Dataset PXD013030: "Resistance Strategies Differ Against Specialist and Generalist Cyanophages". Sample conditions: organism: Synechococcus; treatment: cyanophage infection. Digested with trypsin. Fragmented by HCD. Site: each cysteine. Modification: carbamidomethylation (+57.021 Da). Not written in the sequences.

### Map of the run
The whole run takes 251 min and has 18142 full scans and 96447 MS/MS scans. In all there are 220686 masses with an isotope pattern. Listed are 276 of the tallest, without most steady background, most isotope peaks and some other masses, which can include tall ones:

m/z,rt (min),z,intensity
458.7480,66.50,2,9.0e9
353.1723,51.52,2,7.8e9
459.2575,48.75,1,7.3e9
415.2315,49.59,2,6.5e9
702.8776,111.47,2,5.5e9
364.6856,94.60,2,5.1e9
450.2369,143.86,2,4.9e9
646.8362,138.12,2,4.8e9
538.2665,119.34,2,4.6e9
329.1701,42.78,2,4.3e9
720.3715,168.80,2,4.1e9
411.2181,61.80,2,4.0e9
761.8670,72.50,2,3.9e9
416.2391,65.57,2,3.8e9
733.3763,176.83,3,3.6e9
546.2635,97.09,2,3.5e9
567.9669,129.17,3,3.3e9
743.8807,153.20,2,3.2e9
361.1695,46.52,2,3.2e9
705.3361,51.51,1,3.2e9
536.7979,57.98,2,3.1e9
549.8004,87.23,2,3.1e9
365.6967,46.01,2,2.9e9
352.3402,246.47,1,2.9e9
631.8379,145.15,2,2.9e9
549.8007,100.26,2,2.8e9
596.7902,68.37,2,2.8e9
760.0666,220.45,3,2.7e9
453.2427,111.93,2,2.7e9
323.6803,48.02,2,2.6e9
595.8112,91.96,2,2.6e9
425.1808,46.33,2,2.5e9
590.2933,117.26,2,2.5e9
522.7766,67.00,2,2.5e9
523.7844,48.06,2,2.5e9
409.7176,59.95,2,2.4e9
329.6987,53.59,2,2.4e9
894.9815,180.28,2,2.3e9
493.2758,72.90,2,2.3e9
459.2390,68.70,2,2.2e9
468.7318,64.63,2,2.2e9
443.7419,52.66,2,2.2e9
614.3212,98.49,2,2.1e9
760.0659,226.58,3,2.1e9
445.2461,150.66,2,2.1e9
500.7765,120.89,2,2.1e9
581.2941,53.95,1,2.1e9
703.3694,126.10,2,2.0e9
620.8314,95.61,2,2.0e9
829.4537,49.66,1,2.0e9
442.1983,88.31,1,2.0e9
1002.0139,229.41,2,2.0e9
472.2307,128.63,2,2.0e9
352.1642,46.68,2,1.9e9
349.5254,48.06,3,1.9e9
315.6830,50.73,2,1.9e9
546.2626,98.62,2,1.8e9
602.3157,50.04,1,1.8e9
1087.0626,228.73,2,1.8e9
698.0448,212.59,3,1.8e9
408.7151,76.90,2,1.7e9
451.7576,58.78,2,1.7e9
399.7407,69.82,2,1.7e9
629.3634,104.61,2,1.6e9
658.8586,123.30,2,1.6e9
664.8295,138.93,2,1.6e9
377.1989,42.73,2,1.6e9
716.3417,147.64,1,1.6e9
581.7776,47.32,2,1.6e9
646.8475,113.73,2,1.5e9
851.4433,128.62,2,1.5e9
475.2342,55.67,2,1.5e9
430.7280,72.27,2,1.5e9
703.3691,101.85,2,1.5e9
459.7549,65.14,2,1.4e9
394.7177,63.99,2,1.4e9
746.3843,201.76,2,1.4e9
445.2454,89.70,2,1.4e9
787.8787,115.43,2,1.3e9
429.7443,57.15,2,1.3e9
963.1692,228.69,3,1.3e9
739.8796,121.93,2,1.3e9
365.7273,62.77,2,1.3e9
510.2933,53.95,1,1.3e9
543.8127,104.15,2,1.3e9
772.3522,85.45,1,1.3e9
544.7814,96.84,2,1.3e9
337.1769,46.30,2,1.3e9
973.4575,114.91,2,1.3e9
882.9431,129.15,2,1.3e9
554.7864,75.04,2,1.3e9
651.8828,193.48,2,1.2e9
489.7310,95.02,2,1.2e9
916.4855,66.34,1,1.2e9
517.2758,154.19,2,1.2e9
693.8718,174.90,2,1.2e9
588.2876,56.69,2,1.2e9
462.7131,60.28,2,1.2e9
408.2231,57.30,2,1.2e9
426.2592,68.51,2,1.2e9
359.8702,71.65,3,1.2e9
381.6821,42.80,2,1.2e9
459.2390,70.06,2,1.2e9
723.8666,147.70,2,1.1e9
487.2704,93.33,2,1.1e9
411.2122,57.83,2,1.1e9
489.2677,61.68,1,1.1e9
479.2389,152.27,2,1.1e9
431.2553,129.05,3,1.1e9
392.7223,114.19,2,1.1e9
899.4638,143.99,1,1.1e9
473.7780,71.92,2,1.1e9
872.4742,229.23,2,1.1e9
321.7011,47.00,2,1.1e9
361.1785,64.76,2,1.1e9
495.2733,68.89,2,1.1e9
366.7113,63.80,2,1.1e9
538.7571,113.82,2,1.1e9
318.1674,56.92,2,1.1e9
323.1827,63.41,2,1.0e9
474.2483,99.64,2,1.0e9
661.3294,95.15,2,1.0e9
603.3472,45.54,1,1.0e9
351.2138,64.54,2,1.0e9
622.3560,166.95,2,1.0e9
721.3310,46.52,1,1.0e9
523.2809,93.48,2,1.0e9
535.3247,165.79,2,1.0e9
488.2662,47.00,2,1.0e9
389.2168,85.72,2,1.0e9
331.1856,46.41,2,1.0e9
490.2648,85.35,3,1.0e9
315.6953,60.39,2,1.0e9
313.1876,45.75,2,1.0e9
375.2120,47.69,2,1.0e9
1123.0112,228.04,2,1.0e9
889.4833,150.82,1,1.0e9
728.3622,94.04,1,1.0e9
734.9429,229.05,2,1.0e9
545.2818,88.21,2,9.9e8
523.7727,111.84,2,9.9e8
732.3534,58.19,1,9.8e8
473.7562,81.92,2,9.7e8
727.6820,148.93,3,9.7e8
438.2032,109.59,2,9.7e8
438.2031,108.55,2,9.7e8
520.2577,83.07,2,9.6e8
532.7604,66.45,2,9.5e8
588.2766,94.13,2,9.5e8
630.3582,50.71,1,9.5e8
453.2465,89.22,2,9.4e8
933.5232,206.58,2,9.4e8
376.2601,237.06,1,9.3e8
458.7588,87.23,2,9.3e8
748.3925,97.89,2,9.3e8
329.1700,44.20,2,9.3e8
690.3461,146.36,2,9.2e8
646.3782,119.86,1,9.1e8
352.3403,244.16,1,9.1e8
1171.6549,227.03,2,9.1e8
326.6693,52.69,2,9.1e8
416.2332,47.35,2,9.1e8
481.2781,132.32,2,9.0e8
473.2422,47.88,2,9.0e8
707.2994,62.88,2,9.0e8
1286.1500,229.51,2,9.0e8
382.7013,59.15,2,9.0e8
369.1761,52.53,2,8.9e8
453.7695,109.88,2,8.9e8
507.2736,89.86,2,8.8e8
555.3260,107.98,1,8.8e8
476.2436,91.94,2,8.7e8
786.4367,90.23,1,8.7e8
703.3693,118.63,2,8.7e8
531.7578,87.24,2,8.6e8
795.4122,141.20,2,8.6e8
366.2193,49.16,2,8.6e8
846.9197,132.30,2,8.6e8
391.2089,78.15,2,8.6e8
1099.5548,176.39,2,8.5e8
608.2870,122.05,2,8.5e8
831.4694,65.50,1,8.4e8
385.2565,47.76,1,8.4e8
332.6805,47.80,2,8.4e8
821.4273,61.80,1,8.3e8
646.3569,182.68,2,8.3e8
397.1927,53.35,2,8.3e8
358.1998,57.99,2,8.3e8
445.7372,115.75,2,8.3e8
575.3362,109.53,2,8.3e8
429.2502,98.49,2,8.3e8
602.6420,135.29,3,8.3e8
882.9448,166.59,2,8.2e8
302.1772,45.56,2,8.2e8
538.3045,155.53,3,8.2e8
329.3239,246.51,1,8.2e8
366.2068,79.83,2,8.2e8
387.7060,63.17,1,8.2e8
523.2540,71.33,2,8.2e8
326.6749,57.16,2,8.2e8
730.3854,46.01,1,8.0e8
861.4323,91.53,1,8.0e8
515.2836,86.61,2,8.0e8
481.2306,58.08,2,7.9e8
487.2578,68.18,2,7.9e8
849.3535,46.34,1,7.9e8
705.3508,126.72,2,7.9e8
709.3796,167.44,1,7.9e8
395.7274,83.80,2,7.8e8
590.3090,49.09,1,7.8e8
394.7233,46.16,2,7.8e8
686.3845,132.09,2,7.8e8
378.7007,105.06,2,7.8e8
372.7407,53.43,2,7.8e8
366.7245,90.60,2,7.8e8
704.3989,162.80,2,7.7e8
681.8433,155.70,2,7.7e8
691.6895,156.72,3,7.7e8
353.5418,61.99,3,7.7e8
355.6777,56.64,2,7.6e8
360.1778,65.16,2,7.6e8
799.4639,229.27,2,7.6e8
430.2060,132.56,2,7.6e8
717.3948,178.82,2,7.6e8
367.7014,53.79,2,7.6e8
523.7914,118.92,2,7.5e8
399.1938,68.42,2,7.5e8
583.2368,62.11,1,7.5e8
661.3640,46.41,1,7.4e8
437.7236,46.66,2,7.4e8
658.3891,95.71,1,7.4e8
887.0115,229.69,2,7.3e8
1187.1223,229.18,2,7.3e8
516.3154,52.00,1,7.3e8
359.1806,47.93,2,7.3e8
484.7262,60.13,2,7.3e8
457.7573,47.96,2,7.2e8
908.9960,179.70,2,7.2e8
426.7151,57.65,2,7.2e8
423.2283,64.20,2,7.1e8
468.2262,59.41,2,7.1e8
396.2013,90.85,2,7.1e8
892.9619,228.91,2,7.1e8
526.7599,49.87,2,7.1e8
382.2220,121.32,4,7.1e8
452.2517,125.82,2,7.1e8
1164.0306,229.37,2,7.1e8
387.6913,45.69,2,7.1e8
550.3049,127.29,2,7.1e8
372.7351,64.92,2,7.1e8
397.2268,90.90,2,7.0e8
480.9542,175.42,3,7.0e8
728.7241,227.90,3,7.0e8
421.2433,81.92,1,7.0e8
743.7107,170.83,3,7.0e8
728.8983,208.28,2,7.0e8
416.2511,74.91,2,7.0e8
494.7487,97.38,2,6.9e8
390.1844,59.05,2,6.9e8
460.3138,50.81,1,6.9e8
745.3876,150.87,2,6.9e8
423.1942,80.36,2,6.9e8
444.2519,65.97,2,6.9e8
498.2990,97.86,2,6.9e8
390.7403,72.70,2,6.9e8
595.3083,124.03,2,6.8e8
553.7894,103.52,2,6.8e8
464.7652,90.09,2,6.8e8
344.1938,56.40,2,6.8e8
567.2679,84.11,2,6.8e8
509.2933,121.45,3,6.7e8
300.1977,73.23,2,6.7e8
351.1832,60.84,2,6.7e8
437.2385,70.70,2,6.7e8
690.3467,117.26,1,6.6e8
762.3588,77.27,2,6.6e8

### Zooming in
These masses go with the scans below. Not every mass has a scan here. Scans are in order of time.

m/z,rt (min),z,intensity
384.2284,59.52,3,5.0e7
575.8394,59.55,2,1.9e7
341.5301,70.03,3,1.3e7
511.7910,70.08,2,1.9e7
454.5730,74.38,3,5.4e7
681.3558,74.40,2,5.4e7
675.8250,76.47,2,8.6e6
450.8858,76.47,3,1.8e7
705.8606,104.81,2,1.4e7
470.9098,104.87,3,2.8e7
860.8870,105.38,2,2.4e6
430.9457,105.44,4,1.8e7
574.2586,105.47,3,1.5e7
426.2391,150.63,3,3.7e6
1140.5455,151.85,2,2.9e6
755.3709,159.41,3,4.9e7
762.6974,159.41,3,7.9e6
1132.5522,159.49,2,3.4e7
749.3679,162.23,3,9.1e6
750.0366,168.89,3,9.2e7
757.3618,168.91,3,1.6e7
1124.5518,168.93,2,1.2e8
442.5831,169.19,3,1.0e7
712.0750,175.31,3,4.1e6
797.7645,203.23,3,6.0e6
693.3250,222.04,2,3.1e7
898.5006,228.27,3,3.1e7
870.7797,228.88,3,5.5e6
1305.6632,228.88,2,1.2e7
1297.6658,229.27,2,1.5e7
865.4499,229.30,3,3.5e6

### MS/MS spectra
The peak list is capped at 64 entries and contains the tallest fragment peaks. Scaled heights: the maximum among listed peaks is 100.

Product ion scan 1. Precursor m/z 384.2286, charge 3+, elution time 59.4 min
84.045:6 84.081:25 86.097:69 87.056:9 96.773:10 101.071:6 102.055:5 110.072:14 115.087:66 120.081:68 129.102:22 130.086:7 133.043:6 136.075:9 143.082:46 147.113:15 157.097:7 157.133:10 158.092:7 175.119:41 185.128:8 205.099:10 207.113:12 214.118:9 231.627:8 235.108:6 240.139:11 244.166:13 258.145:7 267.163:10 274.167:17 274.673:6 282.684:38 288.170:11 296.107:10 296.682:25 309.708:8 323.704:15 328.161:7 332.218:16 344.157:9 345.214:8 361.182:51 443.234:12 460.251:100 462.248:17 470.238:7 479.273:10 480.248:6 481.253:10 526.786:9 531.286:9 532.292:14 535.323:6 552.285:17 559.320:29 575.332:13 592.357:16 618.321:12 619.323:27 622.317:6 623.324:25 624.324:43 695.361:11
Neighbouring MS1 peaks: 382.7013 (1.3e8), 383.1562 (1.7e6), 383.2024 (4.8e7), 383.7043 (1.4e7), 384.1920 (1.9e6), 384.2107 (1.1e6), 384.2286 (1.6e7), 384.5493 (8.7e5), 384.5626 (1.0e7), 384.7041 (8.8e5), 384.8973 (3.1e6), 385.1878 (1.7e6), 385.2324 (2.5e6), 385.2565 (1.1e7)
Possible sequences:
* KVHNLVVGER (prob. 0.99)
Explained peaks:
175.12,y1
361.18,y3
460.25,y4
559.32,y5
479.27,b4
240.14,b4²⁺
592.36,b5
296.68,b5²⁺
158.09,y1-NH3
344.16,y3-NH3
231.63,b4-NH3²⁺
575.33,b5-NH3
288.17,b5-NH3²⁺
84.05,Imm-E-H2O
84.08,Imm-K-NH3
86.10,Imm-L/I
87.06,Imm-N
102.06,Imm-E
110.07,Imm-H

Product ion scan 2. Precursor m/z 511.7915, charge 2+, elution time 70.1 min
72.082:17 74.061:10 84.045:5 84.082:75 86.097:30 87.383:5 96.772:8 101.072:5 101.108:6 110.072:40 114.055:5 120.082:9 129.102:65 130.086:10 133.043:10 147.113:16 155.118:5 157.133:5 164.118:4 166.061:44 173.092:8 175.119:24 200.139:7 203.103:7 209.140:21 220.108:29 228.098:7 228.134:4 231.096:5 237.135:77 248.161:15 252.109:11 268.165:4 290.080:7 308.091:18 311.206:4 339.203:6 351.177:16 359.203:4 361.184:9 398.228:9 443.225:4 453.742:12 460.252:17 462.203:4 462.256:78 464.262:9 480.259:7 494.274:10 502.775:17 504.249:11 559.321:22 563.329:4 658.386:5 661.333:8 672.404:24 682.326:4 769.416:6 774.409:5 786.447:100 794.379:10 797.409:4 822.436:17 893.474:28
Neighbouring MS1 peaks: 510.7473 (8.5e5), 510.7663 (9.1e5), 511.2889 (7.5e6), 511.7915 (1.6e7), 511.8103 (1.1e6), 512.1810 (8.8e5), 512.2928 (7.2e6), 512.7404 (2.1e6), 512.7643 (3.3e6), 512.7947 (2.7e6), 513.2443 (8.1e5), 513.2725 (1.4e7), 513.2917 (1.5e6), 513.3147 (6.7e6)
Against scan 1, the neutral mass is about 128.10 Da lighter. Shared peaks include that scan's y1, y3, y4 and y5. Shifted by that mass: that scan's b4 to 351.18 (b3 here), b5 to 464.26 (b4 here).
Possible sequences:
* VHNLVVGER (prob. 0.99)
Explained peaks:
175.12,y1
361.18,y3
460.25,y4
559.32,y5
672.40,y6
786.45,y7
462.26,y8²⁺
237.14,b2
351.18,b3
464.26,b4
563.33,b5
443.23,y4-NH3
769.42,y7-NH3
453.74,y8-NH3²⁺
209.14,a2
200.14,int. NL-CO
228.13,int. NL
252.11,int. HN
72.08,Imm-V
84.05,Imm-E-H2O
86.10,Imm-L/I
110.07,Imm-H

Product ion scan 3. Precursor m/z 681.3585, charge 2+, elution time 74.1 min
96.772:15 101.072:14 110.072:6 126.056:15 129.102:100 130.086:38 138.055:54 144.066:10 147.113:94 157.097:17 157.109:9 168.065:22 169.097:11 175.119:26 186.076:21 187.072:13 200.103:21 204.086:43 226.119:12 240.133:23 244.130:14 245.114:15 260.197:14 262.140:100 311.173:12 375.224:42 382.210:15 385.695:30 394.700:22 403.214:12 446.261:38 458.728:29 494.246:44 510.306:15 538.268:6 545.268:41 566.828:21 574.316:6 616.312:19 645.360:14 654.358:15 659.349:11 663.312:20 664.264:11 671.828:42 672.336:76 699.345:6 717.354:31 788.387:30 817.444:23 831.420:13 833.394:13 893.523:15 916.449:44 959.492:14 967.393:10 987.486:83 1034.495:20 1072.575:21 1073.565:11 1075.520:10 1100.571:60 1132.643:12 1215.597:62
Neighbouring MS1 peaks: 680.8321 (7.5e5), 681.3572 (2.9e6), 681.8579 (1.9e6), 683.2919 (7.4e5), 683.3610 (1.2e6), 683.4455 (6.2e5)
Possible sequences:
* RSVSDATAQAIDK (prob. 0.99)
Explained peaks:
147.11,y1
262.14,y2
375.22,y3
446.26,y4
574.32,y5
645.36,y6
817.44,y8
545.27,b5
717.35,b7
788.39,b8
394.70,b8²⁺
916.45,b9
458.73,b9²⁺
987.49,b10
494.25,b10²⁺
1100.57,b11
1215.60,b12
129.10,y1-H2O
130.09,y1-NH3
244.13,y2-H2O
245.11,y2-NH3
699.35,b7-H2O
385.70,b8-H2O²⁺
959.49,a10
1072.58,a11
187.07,int. DA
200.10,int. AQ
101.07,Imm-Q

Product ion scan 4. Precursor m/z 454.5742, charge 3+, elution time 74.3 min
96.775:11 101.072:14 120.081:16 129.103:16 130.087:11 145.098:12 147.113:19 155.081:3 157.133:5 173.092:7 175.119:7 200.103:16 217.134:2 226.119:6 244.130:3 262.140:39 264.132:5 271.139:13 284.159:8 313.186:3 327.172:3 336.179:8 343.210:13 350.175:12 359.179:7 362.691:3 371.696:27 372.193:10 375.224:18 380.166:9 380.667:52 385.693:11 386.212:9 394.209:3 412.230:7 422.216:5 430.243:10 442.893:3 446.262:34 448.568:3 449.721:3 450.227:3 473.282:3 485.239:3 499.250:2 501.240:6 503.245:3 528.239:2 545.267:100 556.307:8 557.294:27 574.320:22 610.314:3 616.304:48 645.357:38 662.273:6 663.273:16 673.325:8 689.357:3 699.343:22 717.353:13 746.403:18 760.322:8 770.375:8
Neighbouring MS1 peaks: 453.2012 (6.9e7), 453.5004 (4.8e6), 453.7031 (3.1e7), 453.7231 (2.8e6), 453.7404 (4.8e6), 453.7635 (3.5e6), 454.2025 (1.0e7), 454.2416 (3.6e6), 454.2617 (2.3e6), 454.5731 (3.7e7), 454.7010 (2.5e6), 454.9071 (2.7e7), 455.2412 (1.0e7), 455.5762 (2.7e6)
Same neutral mass as scan 3, at another charge and at about the same time. Recurring here: scan 3's b5, b7, y1, y2, y3, y4, y5 and y6.
Possible sequences:
* RSVSDATAQAIDK (prob. 0.99)
Explained peaks:
147.11,y1
262.14,y2
375.22,y3
446.26,y4
574.32,y5
645.36,y6
746.40,y7
343.21,b3
430.24,b4
545.27,b5
616.30,b6
717.35,b7
359.18,b7²⁺
129.10,y1-H2O
130.09,y1-NH3
244.13,y2-H2O
556.31,y5-H2O
557.29,y5-NH3
412.23,b4-H2O
528.24,b5-NH3
264.13,b5-H2O²⁺
699.34,b7-H2O
350.18,b7-H2O²⁺
770.38,b8-H2O
385.69,b8-H2O²⁺
449.72,b9-H2O²⁺
485.24,b10-H2O²⁺
689.36,a7
448.57,prec-H2O³⁺
145.10,int. AT-CO
155.08,int. AT-H2O
173.09,int. AT
200.10,int. AQ
271.14,int. AQA
313.19,int. QAI
101.07,Imm-Q
450.23,b9-H2O²⁺ 13C

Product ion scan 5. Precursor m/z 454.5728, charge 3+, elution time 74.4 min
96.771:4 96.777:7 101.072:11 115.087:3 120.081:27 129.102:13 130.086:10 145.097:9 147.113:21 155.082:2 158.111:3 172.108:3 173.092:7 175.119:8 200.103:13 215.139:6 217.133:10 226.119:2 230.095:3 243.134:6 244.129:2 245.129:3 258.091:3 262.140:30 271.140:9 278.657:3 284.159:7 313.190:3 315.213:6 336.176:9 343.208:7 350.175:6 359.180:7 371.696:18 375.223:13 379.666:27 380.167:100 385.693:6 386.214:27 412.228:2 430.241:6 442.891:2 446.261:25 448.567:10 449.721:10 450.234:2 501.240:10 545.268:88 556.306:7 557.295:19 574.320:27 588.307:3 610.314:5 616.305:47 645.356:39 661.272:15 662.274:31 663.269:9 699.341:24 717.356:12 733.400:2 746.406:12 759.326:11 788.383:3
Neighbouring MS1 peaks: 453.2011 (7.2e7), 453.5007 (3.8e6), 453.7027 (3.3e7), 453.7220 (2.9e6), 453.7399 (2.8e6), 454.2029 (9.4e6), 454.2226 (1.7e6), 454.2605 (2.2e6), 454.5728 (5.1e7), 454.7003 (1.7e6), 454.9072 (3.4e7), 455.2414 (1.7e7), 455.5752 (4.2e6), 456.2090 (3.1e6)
Same precursor as scan 4 and at about the same time. The peaks in common include that scan's b7²⁺, y1, y2, y3, y4, y5, y6 and y7.
Possible sequences:
* RSVSDATAQAIDK (prob. 0.99)
Explained peaks:
147.11,y1
262.14,y2
375.22,y3
446.26,y4
574.32,y5
645.36,y6
746.41,y7
343.21,b3
172.11,b3²⁺
430.24,b4
545.27,b5
616.31,b6
717.36,b7
359.18,b7²⁺
788.38,b8
129.10,y1-H2O
130.09,y1-NH3
244.13,y2-H2O
556.31,y5-H2O
557.30,y5-NH3
278.66,y5-H2O²⁺
412.23,b4-H2O
699.34,b7-H2O
350.18,b7-H2O²⁺
385.69,b8-H2O²⁺
449.72,b9-H2O²⁺
315.21,a3
588.31,a6
448.57,prec-H2O³⁺
145.10,int. AT-CO
155.08,int. AT-H2O
173.09,int. AT
200.10,int. AQ
271.14,int. AQA
313.19,int. QAI
101.07,Imm-Q

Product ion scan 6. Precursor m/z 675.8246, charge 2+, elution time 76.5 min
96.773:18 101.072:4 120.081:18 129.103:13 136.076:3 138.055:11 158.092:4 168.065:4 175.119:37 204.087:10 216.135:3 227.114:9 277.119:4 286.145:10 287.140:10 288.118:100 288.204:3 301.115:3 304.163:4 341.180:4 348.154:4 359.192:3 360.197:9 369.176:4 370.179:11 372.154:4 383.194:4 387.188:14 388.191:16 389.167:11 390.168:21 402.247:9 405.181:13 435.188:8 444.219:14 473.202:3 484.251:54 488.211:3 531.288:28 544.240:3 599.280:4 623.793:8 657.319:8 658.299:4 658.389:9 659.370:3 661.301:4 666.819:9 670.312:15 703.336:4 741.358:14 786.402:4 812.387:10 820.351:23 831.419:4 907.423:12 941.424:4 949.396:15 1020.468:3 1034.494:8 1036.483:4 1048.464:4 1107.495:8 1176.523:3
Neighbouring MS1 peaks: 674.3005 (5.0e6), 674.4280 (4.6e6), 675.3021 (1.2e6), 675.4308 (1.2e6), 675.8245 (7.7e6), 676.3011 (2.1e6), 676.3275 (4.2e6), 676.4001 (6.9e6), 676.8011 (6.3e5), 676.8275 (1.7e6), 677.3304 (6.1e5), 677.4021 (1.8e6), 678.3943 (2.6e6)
Possible sequences:
* SRAEGFGDEVQR (prob. 0.99)
Explained peaks:
175.12,y1
402.25,y3
531.29,y4
703.34,y6
907.42,y8
1036.48,y9
1107.50,y10
444.22,b4
820.35,b8
949.40,b9
1048.46,b10
1176.52,b11
158.09,y1-NH3
623.79,y11-NH3²⁺
227.11,b2-NH3
1020.47,a10
666.82,prec-H2O²⁺
101.07,Imm-Q
120.08,Imm-F

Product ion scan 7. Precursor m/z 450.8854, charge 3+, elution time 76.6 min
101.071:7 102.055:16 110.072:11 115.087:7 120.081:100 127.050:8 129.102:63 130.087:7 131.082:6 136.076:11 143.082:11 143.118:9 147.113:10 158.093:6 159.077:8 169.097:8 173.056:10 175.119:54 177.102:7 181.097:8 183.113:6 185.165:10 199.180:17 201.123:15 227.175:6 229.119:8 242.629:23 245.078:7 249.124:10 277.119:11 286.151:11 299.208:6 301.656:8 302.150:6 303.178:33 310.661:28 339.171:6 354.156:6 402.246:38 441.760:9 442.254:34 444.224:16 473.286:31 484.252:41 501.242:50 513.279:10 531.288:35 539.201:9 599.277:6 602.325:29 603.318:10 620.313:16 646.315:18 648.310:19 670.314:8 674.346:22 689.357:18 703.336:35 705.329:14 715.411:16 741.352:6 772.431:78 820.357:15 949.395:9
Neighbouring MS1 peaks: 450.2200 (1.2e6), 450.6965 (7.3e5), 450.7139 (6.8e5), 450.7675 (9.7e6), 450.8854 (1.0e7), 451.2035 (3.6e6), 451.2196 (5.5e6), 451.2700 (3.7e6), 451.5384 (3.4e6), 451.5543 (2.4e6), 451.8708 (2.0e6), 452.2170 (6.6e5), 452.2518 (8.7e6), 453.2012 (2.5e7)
The same neutral mass as scan 6, in a different charge state and at about the same time. Shared peaks include scan 6's b4, b8, b9, y1, y3, y4 and y6.
Possible sequences:
* SRAEGFGDEVQR (prob. 0.99)
Explained peaks:
175.12,y1
303.18,y2
402.25,y3
531.29,y4
646.32,y5
703.34,y6
158.09,b3²⁺
444.22,b4
501.24,b5
648.31,b6
705.33,b7
820.36,b8
949.40,b9
286.15,y2-NH3
513.28,y4-H2O
620.31,a6
101.07,Imm-Q
102.06,Imm-E
120.08,Imm-F

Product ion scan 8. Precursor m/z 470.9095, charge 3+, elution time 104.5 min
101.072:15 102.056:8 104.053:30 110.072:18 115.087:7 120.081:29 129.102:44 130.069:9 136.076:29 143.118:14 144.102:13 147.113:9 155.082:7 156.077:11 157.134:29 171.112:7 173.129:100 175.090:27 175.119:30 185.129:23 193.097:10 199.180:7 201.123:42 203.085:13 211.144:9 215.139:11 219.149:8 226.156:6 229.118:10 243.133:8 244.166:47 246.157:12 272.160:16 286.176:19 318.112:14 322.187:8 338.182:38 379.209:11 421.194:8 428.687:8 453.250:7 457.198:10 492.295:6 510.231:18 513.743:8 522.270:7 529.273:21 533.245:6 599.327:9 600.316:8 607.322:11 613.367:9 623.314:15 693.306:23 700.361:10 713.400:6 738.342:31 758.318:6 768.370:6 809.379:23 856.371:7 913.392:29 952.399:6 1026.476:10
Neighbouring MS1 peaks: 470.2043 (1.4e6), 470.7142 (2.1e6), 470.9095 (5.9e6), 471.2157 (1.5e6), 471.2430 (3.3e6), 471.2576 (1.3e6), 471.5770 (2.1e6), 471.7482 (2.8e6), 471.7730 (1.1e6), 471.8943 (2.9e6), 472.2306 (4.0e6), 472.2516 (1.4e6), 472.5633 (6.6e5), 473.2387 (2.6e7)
Possible sequences:
* TVAIIGYGSQGHAH (prob. 0.99)
Explained peaks:
156.08,y1
421.19,y4
693.31,y7
856.37,y8
428.69,y8²⁺
913.39,y9
457.20,y9²⁺
1026.48,y10
513.74,y10²⁺
201.12,b2
272.16,b3
173.13,a2
244.17,a3
101.07,Imm-Q
110.07,Imm-H
136.08,Imm-Y

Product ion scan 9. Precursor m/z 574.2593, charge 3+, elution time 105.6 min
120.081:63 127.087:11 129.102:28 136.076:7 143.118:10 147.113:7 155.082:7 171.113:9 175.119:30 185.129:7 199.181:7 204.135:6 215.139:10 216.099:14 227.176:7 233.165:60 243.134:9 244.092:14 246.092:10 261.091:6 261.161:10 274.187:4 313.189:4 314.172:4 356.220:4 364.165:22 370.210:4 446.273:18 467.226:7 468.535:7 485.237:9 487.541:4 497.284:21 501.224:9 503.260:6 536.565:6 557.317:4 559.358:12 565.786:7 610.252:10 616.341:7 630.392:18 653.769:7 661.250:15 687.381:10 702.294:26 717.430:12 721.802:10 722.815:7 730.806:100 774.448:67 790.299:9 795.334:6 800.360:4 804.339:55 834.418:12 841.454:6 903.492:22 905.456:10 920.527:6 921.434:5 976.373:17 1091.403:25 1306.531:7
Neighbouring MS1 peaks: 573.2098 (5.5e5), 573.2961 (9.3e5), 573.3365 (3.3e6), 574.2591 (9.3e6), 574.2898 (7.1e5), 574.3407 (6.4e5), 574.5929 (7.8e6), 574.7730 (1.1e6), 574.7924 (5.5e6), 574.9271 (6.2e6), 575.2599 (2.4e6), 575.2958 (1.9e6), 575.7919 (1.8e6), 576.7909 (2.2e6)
Possible sequences:
* IFGPSKDWECHCGK (prob. 0.99)
Explained peaks:
147.11,y1
204.14,y2
364.17,y3
501.22,y4
661.25,y5
790.30,y6
976.37,y7
1091.40,y8
610.25,y9²⁺
1306.53,y10
653.77,y10²⁺
702.29,y11²⁺
468.54,y11³⁺
730.81,y12²⁺
487.54,y12³⁺
804.34,y13²⁺
536.57,y13³⁺
261.16,b2
129.10,y1-H2O
721.80,y12-H2O²⁺
795.33,y13-H2O²⁺
233.17,a2
127.09,int. GP-CO
155.08,int. GP
313.19,int. PSK
370.21,int. GPSK
120.08,Imm-F

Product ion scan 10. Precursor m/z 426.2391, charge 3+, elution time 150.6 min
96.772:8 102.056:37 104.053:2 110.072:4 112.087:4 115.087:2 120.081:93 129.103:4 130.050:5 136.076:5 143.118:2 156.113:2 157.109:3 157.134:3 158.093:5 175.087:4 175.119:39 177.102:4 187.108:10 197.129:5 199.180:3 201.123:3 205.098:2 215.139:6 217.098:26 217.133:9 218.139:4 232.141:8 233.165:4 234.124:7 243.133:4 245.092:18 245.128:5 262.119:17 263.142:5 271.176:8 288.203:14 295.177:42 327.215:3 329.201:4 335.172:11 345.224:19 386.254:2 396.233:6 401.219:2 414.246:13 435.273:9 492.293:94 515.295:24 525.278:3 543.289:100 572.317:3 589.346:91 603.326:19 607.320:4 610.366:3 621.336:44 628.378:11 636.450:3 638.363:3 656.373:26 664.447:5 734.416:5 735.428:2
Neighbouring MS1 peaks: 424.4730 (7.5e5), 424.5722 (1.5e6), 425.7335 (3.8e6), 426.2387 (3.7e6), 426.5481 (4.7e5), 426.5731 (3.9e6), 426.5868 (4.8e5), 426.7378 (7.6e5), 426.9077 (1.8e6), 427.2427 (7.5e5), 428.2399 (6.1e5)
Possible sequences:
* RIGTDLEGFIR (prob. 0.99)
Explained peaks:
175.12,y1
288.20,y2
435.27,y3
218.14,y3²⁺
492.29,y4
621.34,y5
734.42,y6
327.22,b3
543.29,b5
656.37,b6
157.11,y1-H2O
158.09,y1-NH3
271.18,y2-NH3
603.33,y5-H2O
525.28,b5-H2O
263.14,b5-H2O²⁺
638.36,b6-H2O
515.30,a5
628.38,a6
177.10,int. GF-CO
205.10,int. GF
215.14,int. LE-CO
243.13,int. LE
102.06,Imm-E
112.09,Imm-R-NH3
120.08,Imm-F

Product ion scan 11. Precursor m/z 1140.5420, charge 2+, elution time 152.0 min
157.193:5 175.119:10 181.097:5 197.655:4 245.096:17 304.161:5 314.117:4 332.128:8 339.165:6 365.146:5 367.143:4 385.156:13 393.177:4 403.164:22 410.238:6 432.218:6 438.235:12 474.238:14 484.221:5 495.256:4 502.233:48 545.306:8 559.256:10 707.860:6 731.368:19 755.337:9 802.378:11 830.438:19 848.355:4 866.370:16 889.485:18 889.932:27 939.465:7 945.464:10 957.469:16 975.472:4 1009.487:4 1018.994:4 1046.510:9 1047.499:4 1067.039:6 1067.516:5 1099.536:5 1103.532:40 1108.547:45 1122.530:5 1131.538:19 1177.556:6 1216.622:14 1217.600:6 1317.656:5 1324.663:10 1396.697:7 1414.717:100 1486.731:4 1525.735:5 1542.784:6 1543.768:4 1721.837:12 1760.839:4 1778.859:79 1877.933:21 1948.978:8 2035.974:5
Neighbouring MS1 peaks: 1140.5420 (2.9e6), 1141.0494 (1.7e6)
Possible sequences: not identified

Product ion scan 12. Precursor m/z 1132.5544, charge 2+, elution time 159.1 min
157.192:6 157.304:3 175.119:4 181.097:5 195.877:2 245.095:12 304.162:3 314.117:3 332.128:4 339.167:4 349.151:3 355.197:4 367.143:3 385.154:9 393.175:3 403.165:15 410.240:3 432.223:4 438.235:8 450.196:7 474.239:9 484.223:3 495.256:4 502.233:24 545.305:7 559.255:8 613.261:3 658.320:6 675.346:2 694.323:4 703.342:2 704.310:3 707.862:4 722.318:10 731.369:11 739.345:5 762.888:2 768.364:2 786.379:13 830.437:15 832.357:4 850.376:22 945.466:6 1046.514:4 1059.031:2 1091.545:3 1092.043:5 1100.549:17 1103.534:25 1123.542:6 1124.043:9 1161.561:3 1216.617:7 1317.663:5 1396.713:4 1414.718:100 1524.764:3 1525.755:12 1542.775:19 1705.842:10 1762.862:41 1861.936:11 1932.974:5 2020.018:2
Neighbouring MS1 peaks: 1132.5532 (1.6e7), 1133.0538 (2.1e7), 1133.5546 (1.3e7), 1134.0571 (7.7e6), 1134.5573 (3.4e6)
Possible sequences:
* M(+15.99)PSAVGYQPTLGTDVGELQER (prob. 0.99)
Explained peaks:
175.12,y1
304.16,y2
432.22,y3
545.31,y4
731.37,y6
830.44,y7
945.47,y8
1046.51,y9
1103.53,y10
1216.62,y11
1317.66,y12
1414.72,y13
707.86,y13²⁺
1542.78,y14
1705.84,y15
1762.86,y16
1861.94,y17
1932.97,y18
1059.03,y20²⁺
245.10,b2
332.13,b3
403.17,b4
502.23,b5
559.26,b6
722.32,b7
850.38,b8
1161.56,b11
1396.71,y13-H2O
1524.76,y14-H2O
1525.76,y14-NH3
762.89,y14-H2O²⁺
181.10,b2-CH4SO
314.12,b3-H2O
339.17,b4-CH4SO
385.15,b4-H2O
438.24,b5-CH4SO
484.22,b5-H2O
495.26,b6-CH4SO
658.32,b7-CH4SO
704.31,b7-H2O
786.38,b8-CH4SO
474.24,a5
694.32,a7
1100.55,prec-CH4SO²⁺
1123.54,prec-H2O²⁺
1124.04,prec-NH3²⁺
349.15,int. GYQ
355.20,int. PSAV

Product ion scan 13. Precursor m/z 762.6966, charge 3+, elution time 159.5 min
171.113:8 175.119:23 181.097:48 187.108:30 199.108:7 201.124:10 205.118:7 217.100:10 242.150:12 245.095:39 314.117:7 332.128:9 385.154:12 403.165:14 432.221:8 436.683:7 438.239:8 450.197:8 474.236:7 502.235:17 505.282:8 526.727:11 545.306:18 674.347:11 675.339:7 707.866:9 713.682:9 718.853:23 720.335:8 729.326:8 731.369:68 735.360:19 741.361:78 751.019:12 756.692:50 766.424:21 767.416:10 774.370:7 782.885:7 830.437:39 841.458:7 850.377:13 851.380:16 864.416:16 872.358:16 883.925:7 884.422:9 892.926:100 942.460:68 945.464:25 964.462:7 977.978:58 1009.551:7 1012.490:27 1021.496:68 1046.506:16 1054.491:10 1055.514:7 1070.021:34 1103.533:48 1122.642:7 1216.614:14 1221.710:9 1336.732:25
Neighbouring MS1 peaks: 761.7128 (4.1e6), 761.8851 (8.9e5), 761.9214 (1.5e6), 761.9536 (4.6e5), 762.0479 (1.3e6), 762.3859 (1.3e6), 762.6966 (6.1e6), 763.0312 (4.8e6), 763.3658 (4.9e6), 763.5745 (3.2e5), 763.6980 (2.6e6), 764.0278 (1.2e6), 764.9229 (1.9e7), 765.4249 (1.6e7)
Possible sequences: unidentified

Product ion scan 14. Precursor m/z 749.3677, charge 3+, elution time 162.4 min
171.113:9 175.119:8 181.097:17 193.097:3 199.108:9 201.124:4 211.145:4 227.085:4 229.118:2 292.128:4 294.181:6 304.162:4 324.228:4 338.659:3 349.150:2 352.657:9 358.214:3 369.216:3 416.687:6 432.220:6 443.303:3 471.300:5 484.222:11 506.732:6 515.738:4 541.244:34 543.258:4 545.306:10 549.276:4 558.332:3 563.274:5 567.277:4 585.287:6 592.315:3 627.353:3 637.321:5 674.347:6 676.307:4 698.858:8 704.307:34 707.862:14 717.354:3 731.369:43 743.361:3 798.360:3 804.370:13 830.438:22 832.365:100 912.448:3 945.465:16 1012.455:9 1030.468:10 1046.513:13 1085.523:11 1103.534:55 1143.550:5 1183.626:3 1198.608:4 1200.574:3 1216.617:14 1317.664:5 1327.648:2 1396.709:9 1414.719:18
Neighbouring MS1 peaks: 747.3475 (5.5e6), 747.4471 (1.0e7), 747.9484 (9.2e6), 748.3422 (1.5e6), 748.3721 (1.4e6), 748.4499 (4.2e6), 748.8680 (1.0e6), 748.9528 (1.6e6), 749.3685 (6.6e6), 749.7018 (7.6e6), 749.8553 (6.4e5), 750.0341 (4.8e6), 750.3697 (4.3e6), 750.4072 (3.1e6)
Compared with scan 12, this peptide measures about 18.01 Da lighter. Recurring here: that scan's y7, y8, y9, y10, y11, y12, y13 and y13²⁺. Moved by the same mass: that scan's b5 to 484.22, b6 to 541.24, b7 to 704.31, b8 to 832.37, b11 to 1143.55.
Possible sequences:
* M(+15.99)PS(-18.01)AVGYQPTLGTDVGELQER (prob. 0.70)
Explained peaks:
175.12,y1
304.16,y2
432.22,y3
545.31,y4
674.35,y5
731.37,y6
830.44,y7
945.47,y8
1046.51,y9
1103.53,y10
1216.62,y11
1317.66,y12
1414.72,y13
707.86,y13²⁺
484.22,b5
541.24,b6
704.31,b7
832.37,b8
1030.47,b10
1143.55,b11
1200.57,b12
1085.52,y10-H2O
1198.61,y11-H2O
1396.71,y13-H2O
698.86,y13-H2O²⁺
181.10,b2-CH4SO
227.09,b2-H2O
1012.46,b10-H2O
804.37,a8
743.36,prec-H2O³⁺
171.11,int. AV
199.11,int. PT
292.13,int. YQ
349.15,int. GYQ
369.22,int. PTLG
585.29,int. PTLGTD

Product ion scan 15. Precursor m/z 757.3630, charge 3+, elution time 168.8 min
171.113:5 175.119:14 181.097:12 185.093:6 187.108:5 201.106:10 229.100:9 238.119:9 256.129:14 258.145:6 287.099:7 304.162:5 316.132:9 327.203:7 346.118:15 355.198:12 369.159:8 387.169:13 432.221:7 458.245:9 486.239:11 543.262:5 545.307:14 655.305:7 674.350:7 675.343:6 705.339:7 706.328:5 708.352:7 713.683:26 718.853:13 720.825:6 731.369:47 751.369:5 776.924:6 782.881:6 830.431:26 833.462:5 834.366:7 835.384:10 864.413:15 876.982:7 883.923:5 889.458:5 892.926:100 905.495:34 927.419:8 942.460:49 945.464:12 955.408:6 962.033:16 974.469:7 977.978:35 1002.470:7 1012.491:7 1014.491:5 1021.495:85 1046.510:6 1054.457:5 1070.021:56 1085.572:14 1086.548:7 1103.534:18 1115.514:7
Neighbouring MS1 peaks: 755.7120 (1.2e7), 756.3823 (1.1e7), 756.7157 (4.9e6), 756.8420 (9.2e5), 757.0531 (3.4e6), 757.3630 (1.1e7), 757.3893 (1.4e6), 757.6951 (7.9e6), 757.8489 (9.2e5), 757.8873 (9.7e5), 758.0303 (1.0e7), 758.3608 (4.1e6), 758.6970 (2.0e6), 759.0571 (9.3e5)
Possible sequences: no reliable match

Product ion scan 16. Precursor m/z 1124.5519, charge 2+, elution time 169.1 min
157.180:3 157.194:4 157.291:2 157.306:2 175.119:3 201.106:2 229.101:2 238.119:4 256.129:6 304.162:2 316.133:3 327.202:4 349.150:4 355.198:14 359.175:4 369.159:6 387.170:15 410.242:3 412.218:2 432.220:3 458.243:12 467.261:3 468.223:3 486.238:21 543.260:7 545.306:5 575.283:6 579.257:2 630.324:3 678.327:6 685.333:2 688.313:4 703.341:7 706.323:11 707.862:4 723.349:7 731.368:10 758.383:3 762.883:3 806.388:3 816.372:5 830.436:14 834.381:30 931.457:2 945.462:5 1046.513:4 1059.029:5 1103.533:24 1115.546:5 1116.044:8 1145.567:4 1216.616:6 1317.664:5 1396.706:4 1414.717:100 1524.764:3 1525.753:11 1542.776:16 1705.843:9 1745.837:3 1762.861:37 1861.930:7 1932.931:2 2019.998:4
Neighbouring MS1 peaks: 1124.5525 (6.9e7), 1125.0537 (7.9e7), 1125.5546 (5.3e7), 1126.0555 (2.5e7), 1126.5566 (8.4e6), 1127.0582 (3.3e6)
Relative to scan 12, this peptide measures about 16.01 Da lighter. Recurring here: scan 12's y12, y13, y13²⁺, y14, y15, y16, y17 and y20²⁺. Shifted by that mass: that scan's b4 to 387.17, b5 to 486.24, b6 to 543.26, b7 to 706.32, b8 to 834.38.
Possible sequences:
* MPSAVGYQPTLGTDVGELQER (prob. 0.99)
Explained peaks:
175.12,y1
304.16,y2
432.22,y3
545.31,y4
731.37,y6
830.44,y7
945.46,y8
1046.51,y9
1103.53,y10
1216.62,y11
1317.66,y12
1414.72,y13
707.86,y13²⁺
1542.78,y14
1705.84,y15
1762.86,y16
1861.93,y17
2020.00,y19
1059.03,y20²⁺
229.10,b2
316.13,b3
387.17,b4
486.24,b5
543.26,b6
706.32,b7
834.38,b8
1145.57,b11
1396.71,y13-H2O
1524.76,y14-H2O
1525.75,y14-NH3
762.88,y14-H2O²⁺
1745.84,y16-NH3
369.16,b4-H2O
468.22,b5-H2O
688.31,b7-H2O
816.37,b8-H2O
201.11,a2
359.18,a4
458.24,a5
678.33,a7
806.39,a8
1115.55,prec-H2O²⁺
1116.04,prec-NH3²⁺
238.12,int. PSA-H2O
256.13,int. PSA
349.15,int. GYQ
355.20,int. PSAV
412.22,int. PSAVG
575.28,int. PSAVGY

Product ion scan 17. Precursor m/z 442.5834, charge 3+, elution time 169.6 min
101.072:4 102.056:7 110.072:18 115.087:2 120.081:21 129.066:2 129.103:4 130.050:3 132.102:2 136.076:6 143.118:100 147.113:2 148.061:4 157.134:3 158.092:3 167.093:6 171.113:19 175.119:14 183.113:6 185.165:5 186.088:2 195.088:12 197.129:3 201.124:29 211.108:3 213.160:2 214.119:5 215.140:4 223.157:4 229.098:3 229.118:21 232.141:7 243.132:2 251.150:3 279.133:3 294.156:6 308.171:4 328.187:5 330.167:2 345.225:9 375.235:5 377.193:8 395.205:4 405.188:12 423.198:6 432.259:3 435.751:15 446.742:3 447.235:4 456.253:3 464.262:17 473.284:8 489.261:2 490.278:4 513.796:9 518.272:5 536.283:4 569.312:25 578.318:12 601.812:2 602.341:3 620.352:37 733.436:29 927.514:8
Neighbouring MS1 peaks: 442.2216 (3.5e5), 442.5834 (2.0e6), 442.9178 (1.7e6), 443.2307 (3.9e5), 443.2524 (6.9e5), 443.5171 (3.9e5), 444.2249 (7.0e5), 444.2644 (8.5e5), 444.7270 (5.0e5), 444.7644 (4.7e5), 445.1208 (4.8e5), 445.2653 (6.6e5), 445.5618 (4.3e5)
Possible sequences:
* GIEVGHIFQLGR (prob. 0.99)
Explained peaks:
175.12,y1
232.14,y2
345.23,y3
473.28,y4
620.35,y5
733.44,y6
435.75,y7²⁺
927.51,y8
464.26,y8²⁺
513.80,y9²⁺
578.32,y10²⁺
171.11,b2
158.09,y1-NH3
569.31,y10-H2O²⁺
143.12,a2
167.09,int. GH-CO
195.09,int. GH
201.12,int. EV-CO
211.11,int. EV-H2O
215.14,int. IE-CO
223.16,int. HI-CO
229.12,int. EV
243.13,int. IE
251.15,int. HI
294.16,int. VGH
308.17,int. GHI
423.20,int. EVGH
101.07,Imm-Q
102.06,Imm-E
110.07,Imm-H
120.08,Imm-F

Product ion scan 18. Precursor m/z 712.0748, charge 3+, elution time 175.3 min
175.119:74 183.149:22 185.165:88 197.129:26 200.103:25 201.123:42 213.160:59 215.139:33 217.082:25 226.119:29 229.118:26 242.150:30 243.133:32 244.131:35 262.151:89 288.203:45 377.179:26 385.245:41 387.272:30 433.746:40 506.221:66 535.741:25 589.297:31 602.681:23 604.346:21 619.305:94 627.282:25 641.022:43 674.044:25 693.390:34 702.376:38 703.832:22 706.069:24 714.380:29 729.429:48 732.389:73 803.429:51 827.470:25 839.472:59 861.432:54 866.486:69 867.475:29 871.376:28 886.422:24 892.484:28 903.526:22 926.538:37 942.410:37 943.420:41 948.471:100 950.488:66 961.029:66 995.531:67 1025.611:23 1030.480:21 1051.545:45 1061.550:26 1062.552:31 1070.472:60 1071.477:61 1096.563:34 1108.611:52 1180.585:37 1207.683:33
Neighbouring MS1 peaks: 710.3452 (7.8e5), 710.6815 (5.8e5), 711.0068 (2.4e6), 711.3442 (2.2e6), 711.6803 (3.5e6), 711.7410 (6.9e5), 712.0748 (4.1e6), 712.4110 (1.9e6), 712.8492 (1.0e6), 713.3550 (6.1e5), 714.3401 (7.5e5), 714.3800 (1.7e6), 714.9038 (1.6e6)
Possible sequences:
* LVDKGNSIVVIEHNLDVIR via the M+1 peak (prob. 0.98)
Explained peaks:
175.12,y1
288.20,y2
387.27,y3
729.43,y6
866.49,y7
433.75,y7²⁺
995.53,y8
1108.61,y9
1207.68,y10
604.35,y10²⁺
839.47,y15²⁺
903.53,y16²⁺
602.68,y16³⁺
961.03,y17²⁺
641.02,y17³⁺
674.04,y18³⁺
213.16,b2
714.38,b7
827.47,b8
926.54,b9
1025.61,b10
185.17,a2
706.07,prec-NH3³⁺

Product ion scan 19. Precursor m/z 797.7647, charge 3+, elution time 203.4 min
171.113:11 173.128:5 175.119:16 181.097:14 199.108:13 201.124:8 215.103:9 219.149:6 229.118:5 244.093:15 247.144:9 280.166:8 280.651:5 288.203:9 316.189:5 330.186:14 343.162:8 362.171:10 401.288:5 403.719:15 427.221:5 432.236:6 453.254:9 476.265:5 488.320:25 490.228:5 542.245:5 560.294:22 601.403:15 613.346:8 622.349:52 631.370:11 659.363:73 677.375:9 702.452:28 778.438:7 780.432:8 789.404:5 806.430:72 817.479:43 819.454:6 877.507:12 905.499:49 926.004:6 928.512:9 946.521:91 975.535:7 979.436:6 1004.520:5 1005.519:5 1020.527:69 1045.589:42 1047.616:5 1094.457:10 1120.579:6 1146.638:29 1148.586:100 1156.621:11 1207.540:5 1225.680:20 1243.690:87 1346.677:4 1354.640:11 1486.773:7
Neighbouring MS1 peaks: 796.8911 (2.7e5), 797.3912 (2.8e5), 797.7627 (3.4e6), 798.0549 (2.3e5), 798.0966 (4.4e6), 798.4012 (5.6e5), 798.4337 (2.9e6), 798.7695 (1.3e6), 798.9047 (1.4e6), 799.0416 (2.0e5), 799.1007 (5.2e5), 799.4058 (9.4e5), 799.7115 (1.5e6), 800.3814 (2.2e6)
Possible sequences:
* RFQQVFVDQPTVEDTISILR (prob. 0.99)
Explained peaks:
175.12,y1
288.20,y2
401.29,y3
488.32,y4
601.40,y5
702.45,y6
817.48,y7
946.52,y8
1045.59,y9
1146.64,y10
1243.69,y11
622.35,y11²⁺
1486.77,y13
432.24,b3
560.29,b4
280.65,b4²⁺
659.36,b5
330.19,b5²⁺
806.43,b6
403.72,b6²⁺
905.50,b7
453.25,b7²⁺
1020.53,b8
1148.59,b9
1346.68,b11
928.51,y8-H2O
1225.68,y11-H2O
613.35,y11-H2O²⁺
677.38,y12-H2O²⁺
789.40,b6-NH3
631.37,a5
778.44,a6
877.51,a7
171.11,int. PT-CO
173.13,int. TV-CO
181.10,int. PT-H2O
199.11,int. PT
201.12,int. TV
215.10,int. VD
219.15,int. VF-CO
229.12,int. VE
244.09,int. DQ
247.14,int. VF
343.16,int. VDQ
362.17,int. FVD
427.22,int. PTVE
490.23,int. FVDQ
542.25,int. PTVED

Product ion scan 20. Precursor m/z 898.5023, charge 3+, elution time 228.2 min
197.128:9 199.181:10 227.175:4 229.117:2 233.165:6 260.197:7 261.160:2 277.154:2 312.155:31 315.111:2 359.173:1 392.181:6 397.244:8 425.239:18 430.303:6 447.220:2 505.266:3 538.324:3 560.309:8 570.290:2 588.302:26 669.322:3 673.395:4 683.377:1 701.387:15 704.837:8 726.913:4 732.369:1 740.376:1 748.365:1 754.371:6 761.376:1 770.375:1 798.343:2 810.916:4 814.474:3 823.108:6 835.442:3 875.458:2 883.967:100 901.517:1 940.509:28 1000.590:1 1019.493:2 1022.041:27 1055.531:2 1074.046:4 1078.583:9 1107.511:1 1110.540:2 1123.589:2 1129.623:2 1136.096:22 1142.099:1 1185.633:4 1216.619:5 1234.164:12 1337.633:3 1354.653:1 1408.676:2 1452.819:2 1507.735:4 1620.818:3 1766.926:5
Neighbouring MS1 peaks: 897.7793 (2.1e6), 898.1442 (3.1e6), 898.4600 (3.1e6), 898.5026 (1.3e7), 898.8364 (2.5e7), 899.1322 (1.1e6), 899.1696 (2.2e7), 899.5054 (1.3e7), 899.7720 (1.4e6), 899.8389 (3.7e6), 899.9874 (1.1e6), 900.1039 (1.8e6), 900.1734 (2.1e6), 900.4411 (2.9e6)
Possible sequences:
* LIPVDLYLPGCPPRPEAIFDAVIK (prob. 0.90)
Explained peaks:
260.20,y2
430.30,y4
1452.82,y13
726.91,y13²⁺
835.44,y15²⁺
1766.93,y16
883.97,y16²⁺
940.51,y17²⁺
1022.04,y18²⁺
1078.58,y19²⁺
1136.10,y20²⁺
1185.63,y21²⁺
1234.16,y22²⁺
823.11,y22³⁺
227.18,b2
538.32,b5
814.47,b7
875.46,y16-NH3²⁺
1123.59,b20-H2O²⁺
199.18,a2
197.13,int. PV
229.12,int. DL
233.17,int. IF-CO
261.16,int. IF
277.15,int. LY
312.16,int. PVD
315.11,int. PGC
392.18,int. DLY
425.24,int. IPVD
505.27,int. DLYL
588.30,int. PVDLY
701.39,int. PVDLYL

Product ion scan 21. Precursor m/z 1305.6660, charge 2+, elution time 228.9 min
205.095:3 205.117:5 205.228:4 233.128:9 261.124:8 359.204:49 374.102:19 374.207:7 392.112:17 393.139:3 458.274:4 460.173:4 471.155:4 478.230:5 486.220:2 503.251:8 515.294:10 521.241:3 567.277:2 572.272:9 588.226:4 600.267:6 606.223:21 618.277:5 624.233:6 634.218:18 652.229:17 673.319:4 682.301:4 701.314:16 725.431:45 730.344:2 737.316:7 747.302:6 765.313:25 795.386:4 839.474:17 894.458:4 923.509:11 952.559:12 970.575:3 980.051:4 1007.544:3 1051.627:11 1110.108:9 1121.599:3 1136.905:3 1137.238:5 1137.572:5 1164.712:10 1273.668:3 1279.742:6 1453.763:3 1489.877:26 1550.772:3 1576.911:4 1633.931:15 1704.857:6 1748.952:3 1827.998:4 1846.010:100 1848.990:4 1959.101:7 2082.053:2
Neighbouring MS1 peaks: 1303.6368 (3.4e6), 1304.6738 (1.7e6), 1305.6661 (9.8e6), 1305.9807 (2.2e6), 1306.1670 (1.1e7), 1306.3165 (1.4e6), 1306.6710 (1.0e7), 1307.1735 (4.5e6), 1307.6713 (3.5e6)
Possible sequences:
* EDM(+15.99)PYLPDGTPVDIVLNPLGVPSR (prob. 0.99)
Explained peaks:
359.20,y3
458.27,y4
515.29,y5
725.43,y7
839.47,y8
952.56,y9
1051.63,y10
1164.71,y11
1279.74,y12
1576.91,y15
1633.93,y16
1748.95,y17
1846.01,y18
923.51,y18²⁺
1959.10,y19
980.05,y19²⁺
1110.11,y21²⁺
392.11,b3
652.23,b5
765.31,b6
1828.00,y18-H2O
374.10,b3-H2O
471.16,b4-H2O
588.23,b5-CH4SO
634.22,b5-H2O
701.31,b6-CH4SO
747.30,b6-H2O
624.23,a5
737.32,a6
1273.67,prec-CH4SO²⁺
233.13,int. PY-CO
261.12,int. PY
374.21,int. PYL
521.24,int. M(+15.99)PYL
567.28,int. PDGTPV

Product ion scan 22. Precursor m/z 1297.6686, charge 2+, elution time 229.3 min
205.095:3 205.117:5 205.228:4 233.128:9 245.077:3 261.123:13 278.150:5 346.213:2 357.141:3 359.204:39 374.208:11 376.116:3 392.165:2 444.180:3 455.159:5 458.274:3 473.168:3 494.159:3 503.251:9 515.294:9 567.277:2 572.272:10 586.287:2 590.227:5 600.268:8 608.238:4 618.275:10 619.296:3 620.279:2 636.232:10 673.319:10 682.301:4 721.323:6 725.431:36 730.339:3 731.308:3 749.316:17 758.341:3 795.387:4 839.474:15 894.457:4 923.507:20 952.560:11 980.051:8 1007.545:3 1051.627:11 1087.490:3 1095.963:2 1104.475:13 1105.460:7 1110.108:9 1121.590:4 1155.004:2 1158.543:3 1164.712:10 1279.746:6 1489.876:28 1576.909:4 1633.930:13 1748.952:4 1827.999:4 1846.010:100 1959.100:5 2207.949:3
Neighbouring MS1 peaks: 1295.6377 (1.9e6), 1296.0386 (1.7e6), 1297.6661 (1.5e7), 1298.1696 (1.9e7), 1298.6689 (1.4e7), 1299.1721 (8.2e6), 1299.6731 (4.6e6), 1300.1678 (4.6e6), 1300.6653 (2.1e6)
Against scan 21, this peptide measures about 15.99 Da lighter. The peaks in common include that scan's y15, y16, y17, y18, y18²⁺, y19, y19²⁺ and y21²⁺. Moved by the same mass: that scan's b3 to 376.12, b5 to 636.23, b6 to 749.32.
Possible sequences:
* EDMPYLPDGTPVDIVLNPLGVPSR (prob. 0.99)
Explained peaks:
359.20,y3
458.27,y4
515.29,y5
725.43,y7
839.47,y8
952.56,y9
1051.63,y10
1164.71,y11
1279.75,y12
1576.91,y15
1633.93,y16
1748.95,y17
1846.01,y18
923.51,y18²⁺
1959.10,y19
980.05,y19²⁺
1110.11,y21²⁺
245.08,b2
376.12,b3
473.17,b4
636.23,b5
749.32,b6
1828.00,y18-H2O
455.16,b4-H2O
731.31,b6-H2O
608.24,a5
721.32,a6
233.13,int. PY-CO
261.12,int. PY
374.21,int. PYL
392.17,int. MPY
567.28,int. PDGTPV
586.29,int. PYLPD

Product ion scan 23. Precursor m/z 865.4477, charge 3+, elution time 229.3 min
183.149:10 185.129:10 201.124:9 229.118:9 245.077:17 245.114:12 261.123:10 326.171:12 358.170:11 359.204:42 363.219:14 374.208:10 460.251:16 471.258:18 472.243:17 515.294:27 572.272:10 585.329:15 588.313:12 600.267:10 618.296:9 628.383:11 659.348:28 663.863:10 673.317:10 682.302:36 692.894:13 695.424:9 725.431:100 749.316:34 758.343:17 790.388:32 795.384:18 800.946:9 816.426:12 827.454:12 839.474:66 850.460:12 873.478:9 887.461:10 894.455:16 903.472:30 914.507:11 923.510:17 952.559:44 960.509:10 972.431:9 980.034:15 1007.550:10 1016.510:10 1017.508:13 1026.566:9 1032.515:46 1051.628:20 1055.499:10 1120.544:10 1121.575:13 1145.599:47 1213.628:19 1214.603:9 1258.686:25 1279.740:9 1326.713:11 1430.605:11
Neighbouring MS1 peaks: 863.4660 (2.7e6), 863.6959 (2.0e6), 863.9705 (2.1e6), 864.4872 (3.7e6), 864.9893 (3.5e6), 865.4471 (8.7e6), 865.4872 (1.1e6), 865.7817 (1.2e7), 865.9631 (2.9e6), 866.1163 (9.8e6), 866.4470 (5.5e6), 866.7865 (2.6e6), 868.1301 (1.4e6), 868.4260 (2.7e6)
The same neutral mass as scan 22, at another charge and at about the same time. Shared peaks include that scan's y3, y5, y7, y8, y9, y10, y12 and y18²⁺.
Possible sequences:
* EDMPYLPDGTPVDIVLNPLGVPSR (prob. 0.75)
* EDM(+15.99)PFLPDGTPVDIVLNPLGVPSR (prob. 0.10)
Explained peaks, assuming the first:
359.20,y3
515.29,y5
628.38,y6
725.43,y7
363.22,y7²⁺
839.47,y8
952.56,y9
1051.63,y10
1279.74,y12
923.51,y18²⁺
245.08,b2
749.32,b6
1430.61,b13
914.51,y18-H2O²⁺
326.17,int. LPD
374.21,int. PYL
471.26,int. PYLP

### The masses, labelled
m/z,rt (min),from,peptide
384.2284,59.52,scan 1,KVHNLVVGER
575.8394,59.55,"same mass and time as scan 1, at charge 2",KVHNLVVGER
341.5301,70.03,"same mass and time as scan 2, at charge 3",VHNLVVGER
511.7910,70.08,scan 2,VHNLVVGER
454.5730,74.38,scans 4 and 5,RSVSDATAQAIDK
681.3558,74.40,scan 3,RSVSDATAQAIDK
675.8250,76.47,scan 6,SRAEGFGDEVQR
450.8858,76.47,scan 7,SRAEGFGDEVQR
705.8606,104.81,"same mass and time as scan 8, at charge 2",TVAIIGYGSQGHAH
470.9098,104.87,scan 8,TVAIIGYGSQGHAH
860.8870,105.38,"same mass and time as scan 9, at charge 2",IFGPSKDWECHCGK
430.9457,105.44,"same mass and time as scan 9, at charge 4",IFGPSKDWECHCGK
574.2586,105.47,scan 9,IFGPSKDWECHCGK
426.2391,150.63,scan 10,RIGTDLEGFIR
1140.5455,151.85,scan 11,unlabelled
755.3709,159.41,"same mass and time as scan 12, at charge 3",M(+15.99)PSAVGYQPTLGTDVGELQER
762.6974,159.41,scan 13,unlabelled
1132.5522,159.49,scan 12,M(+15.99)PSAVGYQPTLGTDVGELQER
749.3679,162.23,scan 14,M(+15.99)PS(-18.01)AVGYQPTLGTDVGELQER (uncertain)
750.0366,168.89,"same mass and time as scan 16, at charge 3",MPSAVGYQPTLGTDVGELQER
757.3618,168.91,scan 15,unlabelled
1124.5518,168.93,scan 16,MPSAVGYQPTLGTDVGELQER
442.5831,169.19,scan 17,GIEVGHIFQLGR
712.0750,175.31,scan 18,LVDKGNSIVVIEHNLDVIR via the M+1 peak
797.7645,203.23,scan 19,RFQQVFVDQPTVEDTISILR
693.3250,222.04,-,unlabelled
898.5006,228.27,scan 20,LIPVDLYLPGCPPRPEAIFDAVIK
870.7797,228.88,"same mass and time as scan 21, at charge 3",EDM(+15.99)PYLPDGTPVDIVLNPLGVPSR
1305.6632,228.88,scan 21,EDM(+15.99)PYLPDGTPVDIVLNPLGVPSR
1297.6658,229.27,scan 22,EDMPYLPDGTPVDIVLNPLGVPSR
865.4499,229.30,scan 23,EDMPYLPDGTPVDIVLNPLGVPSR (uncertain)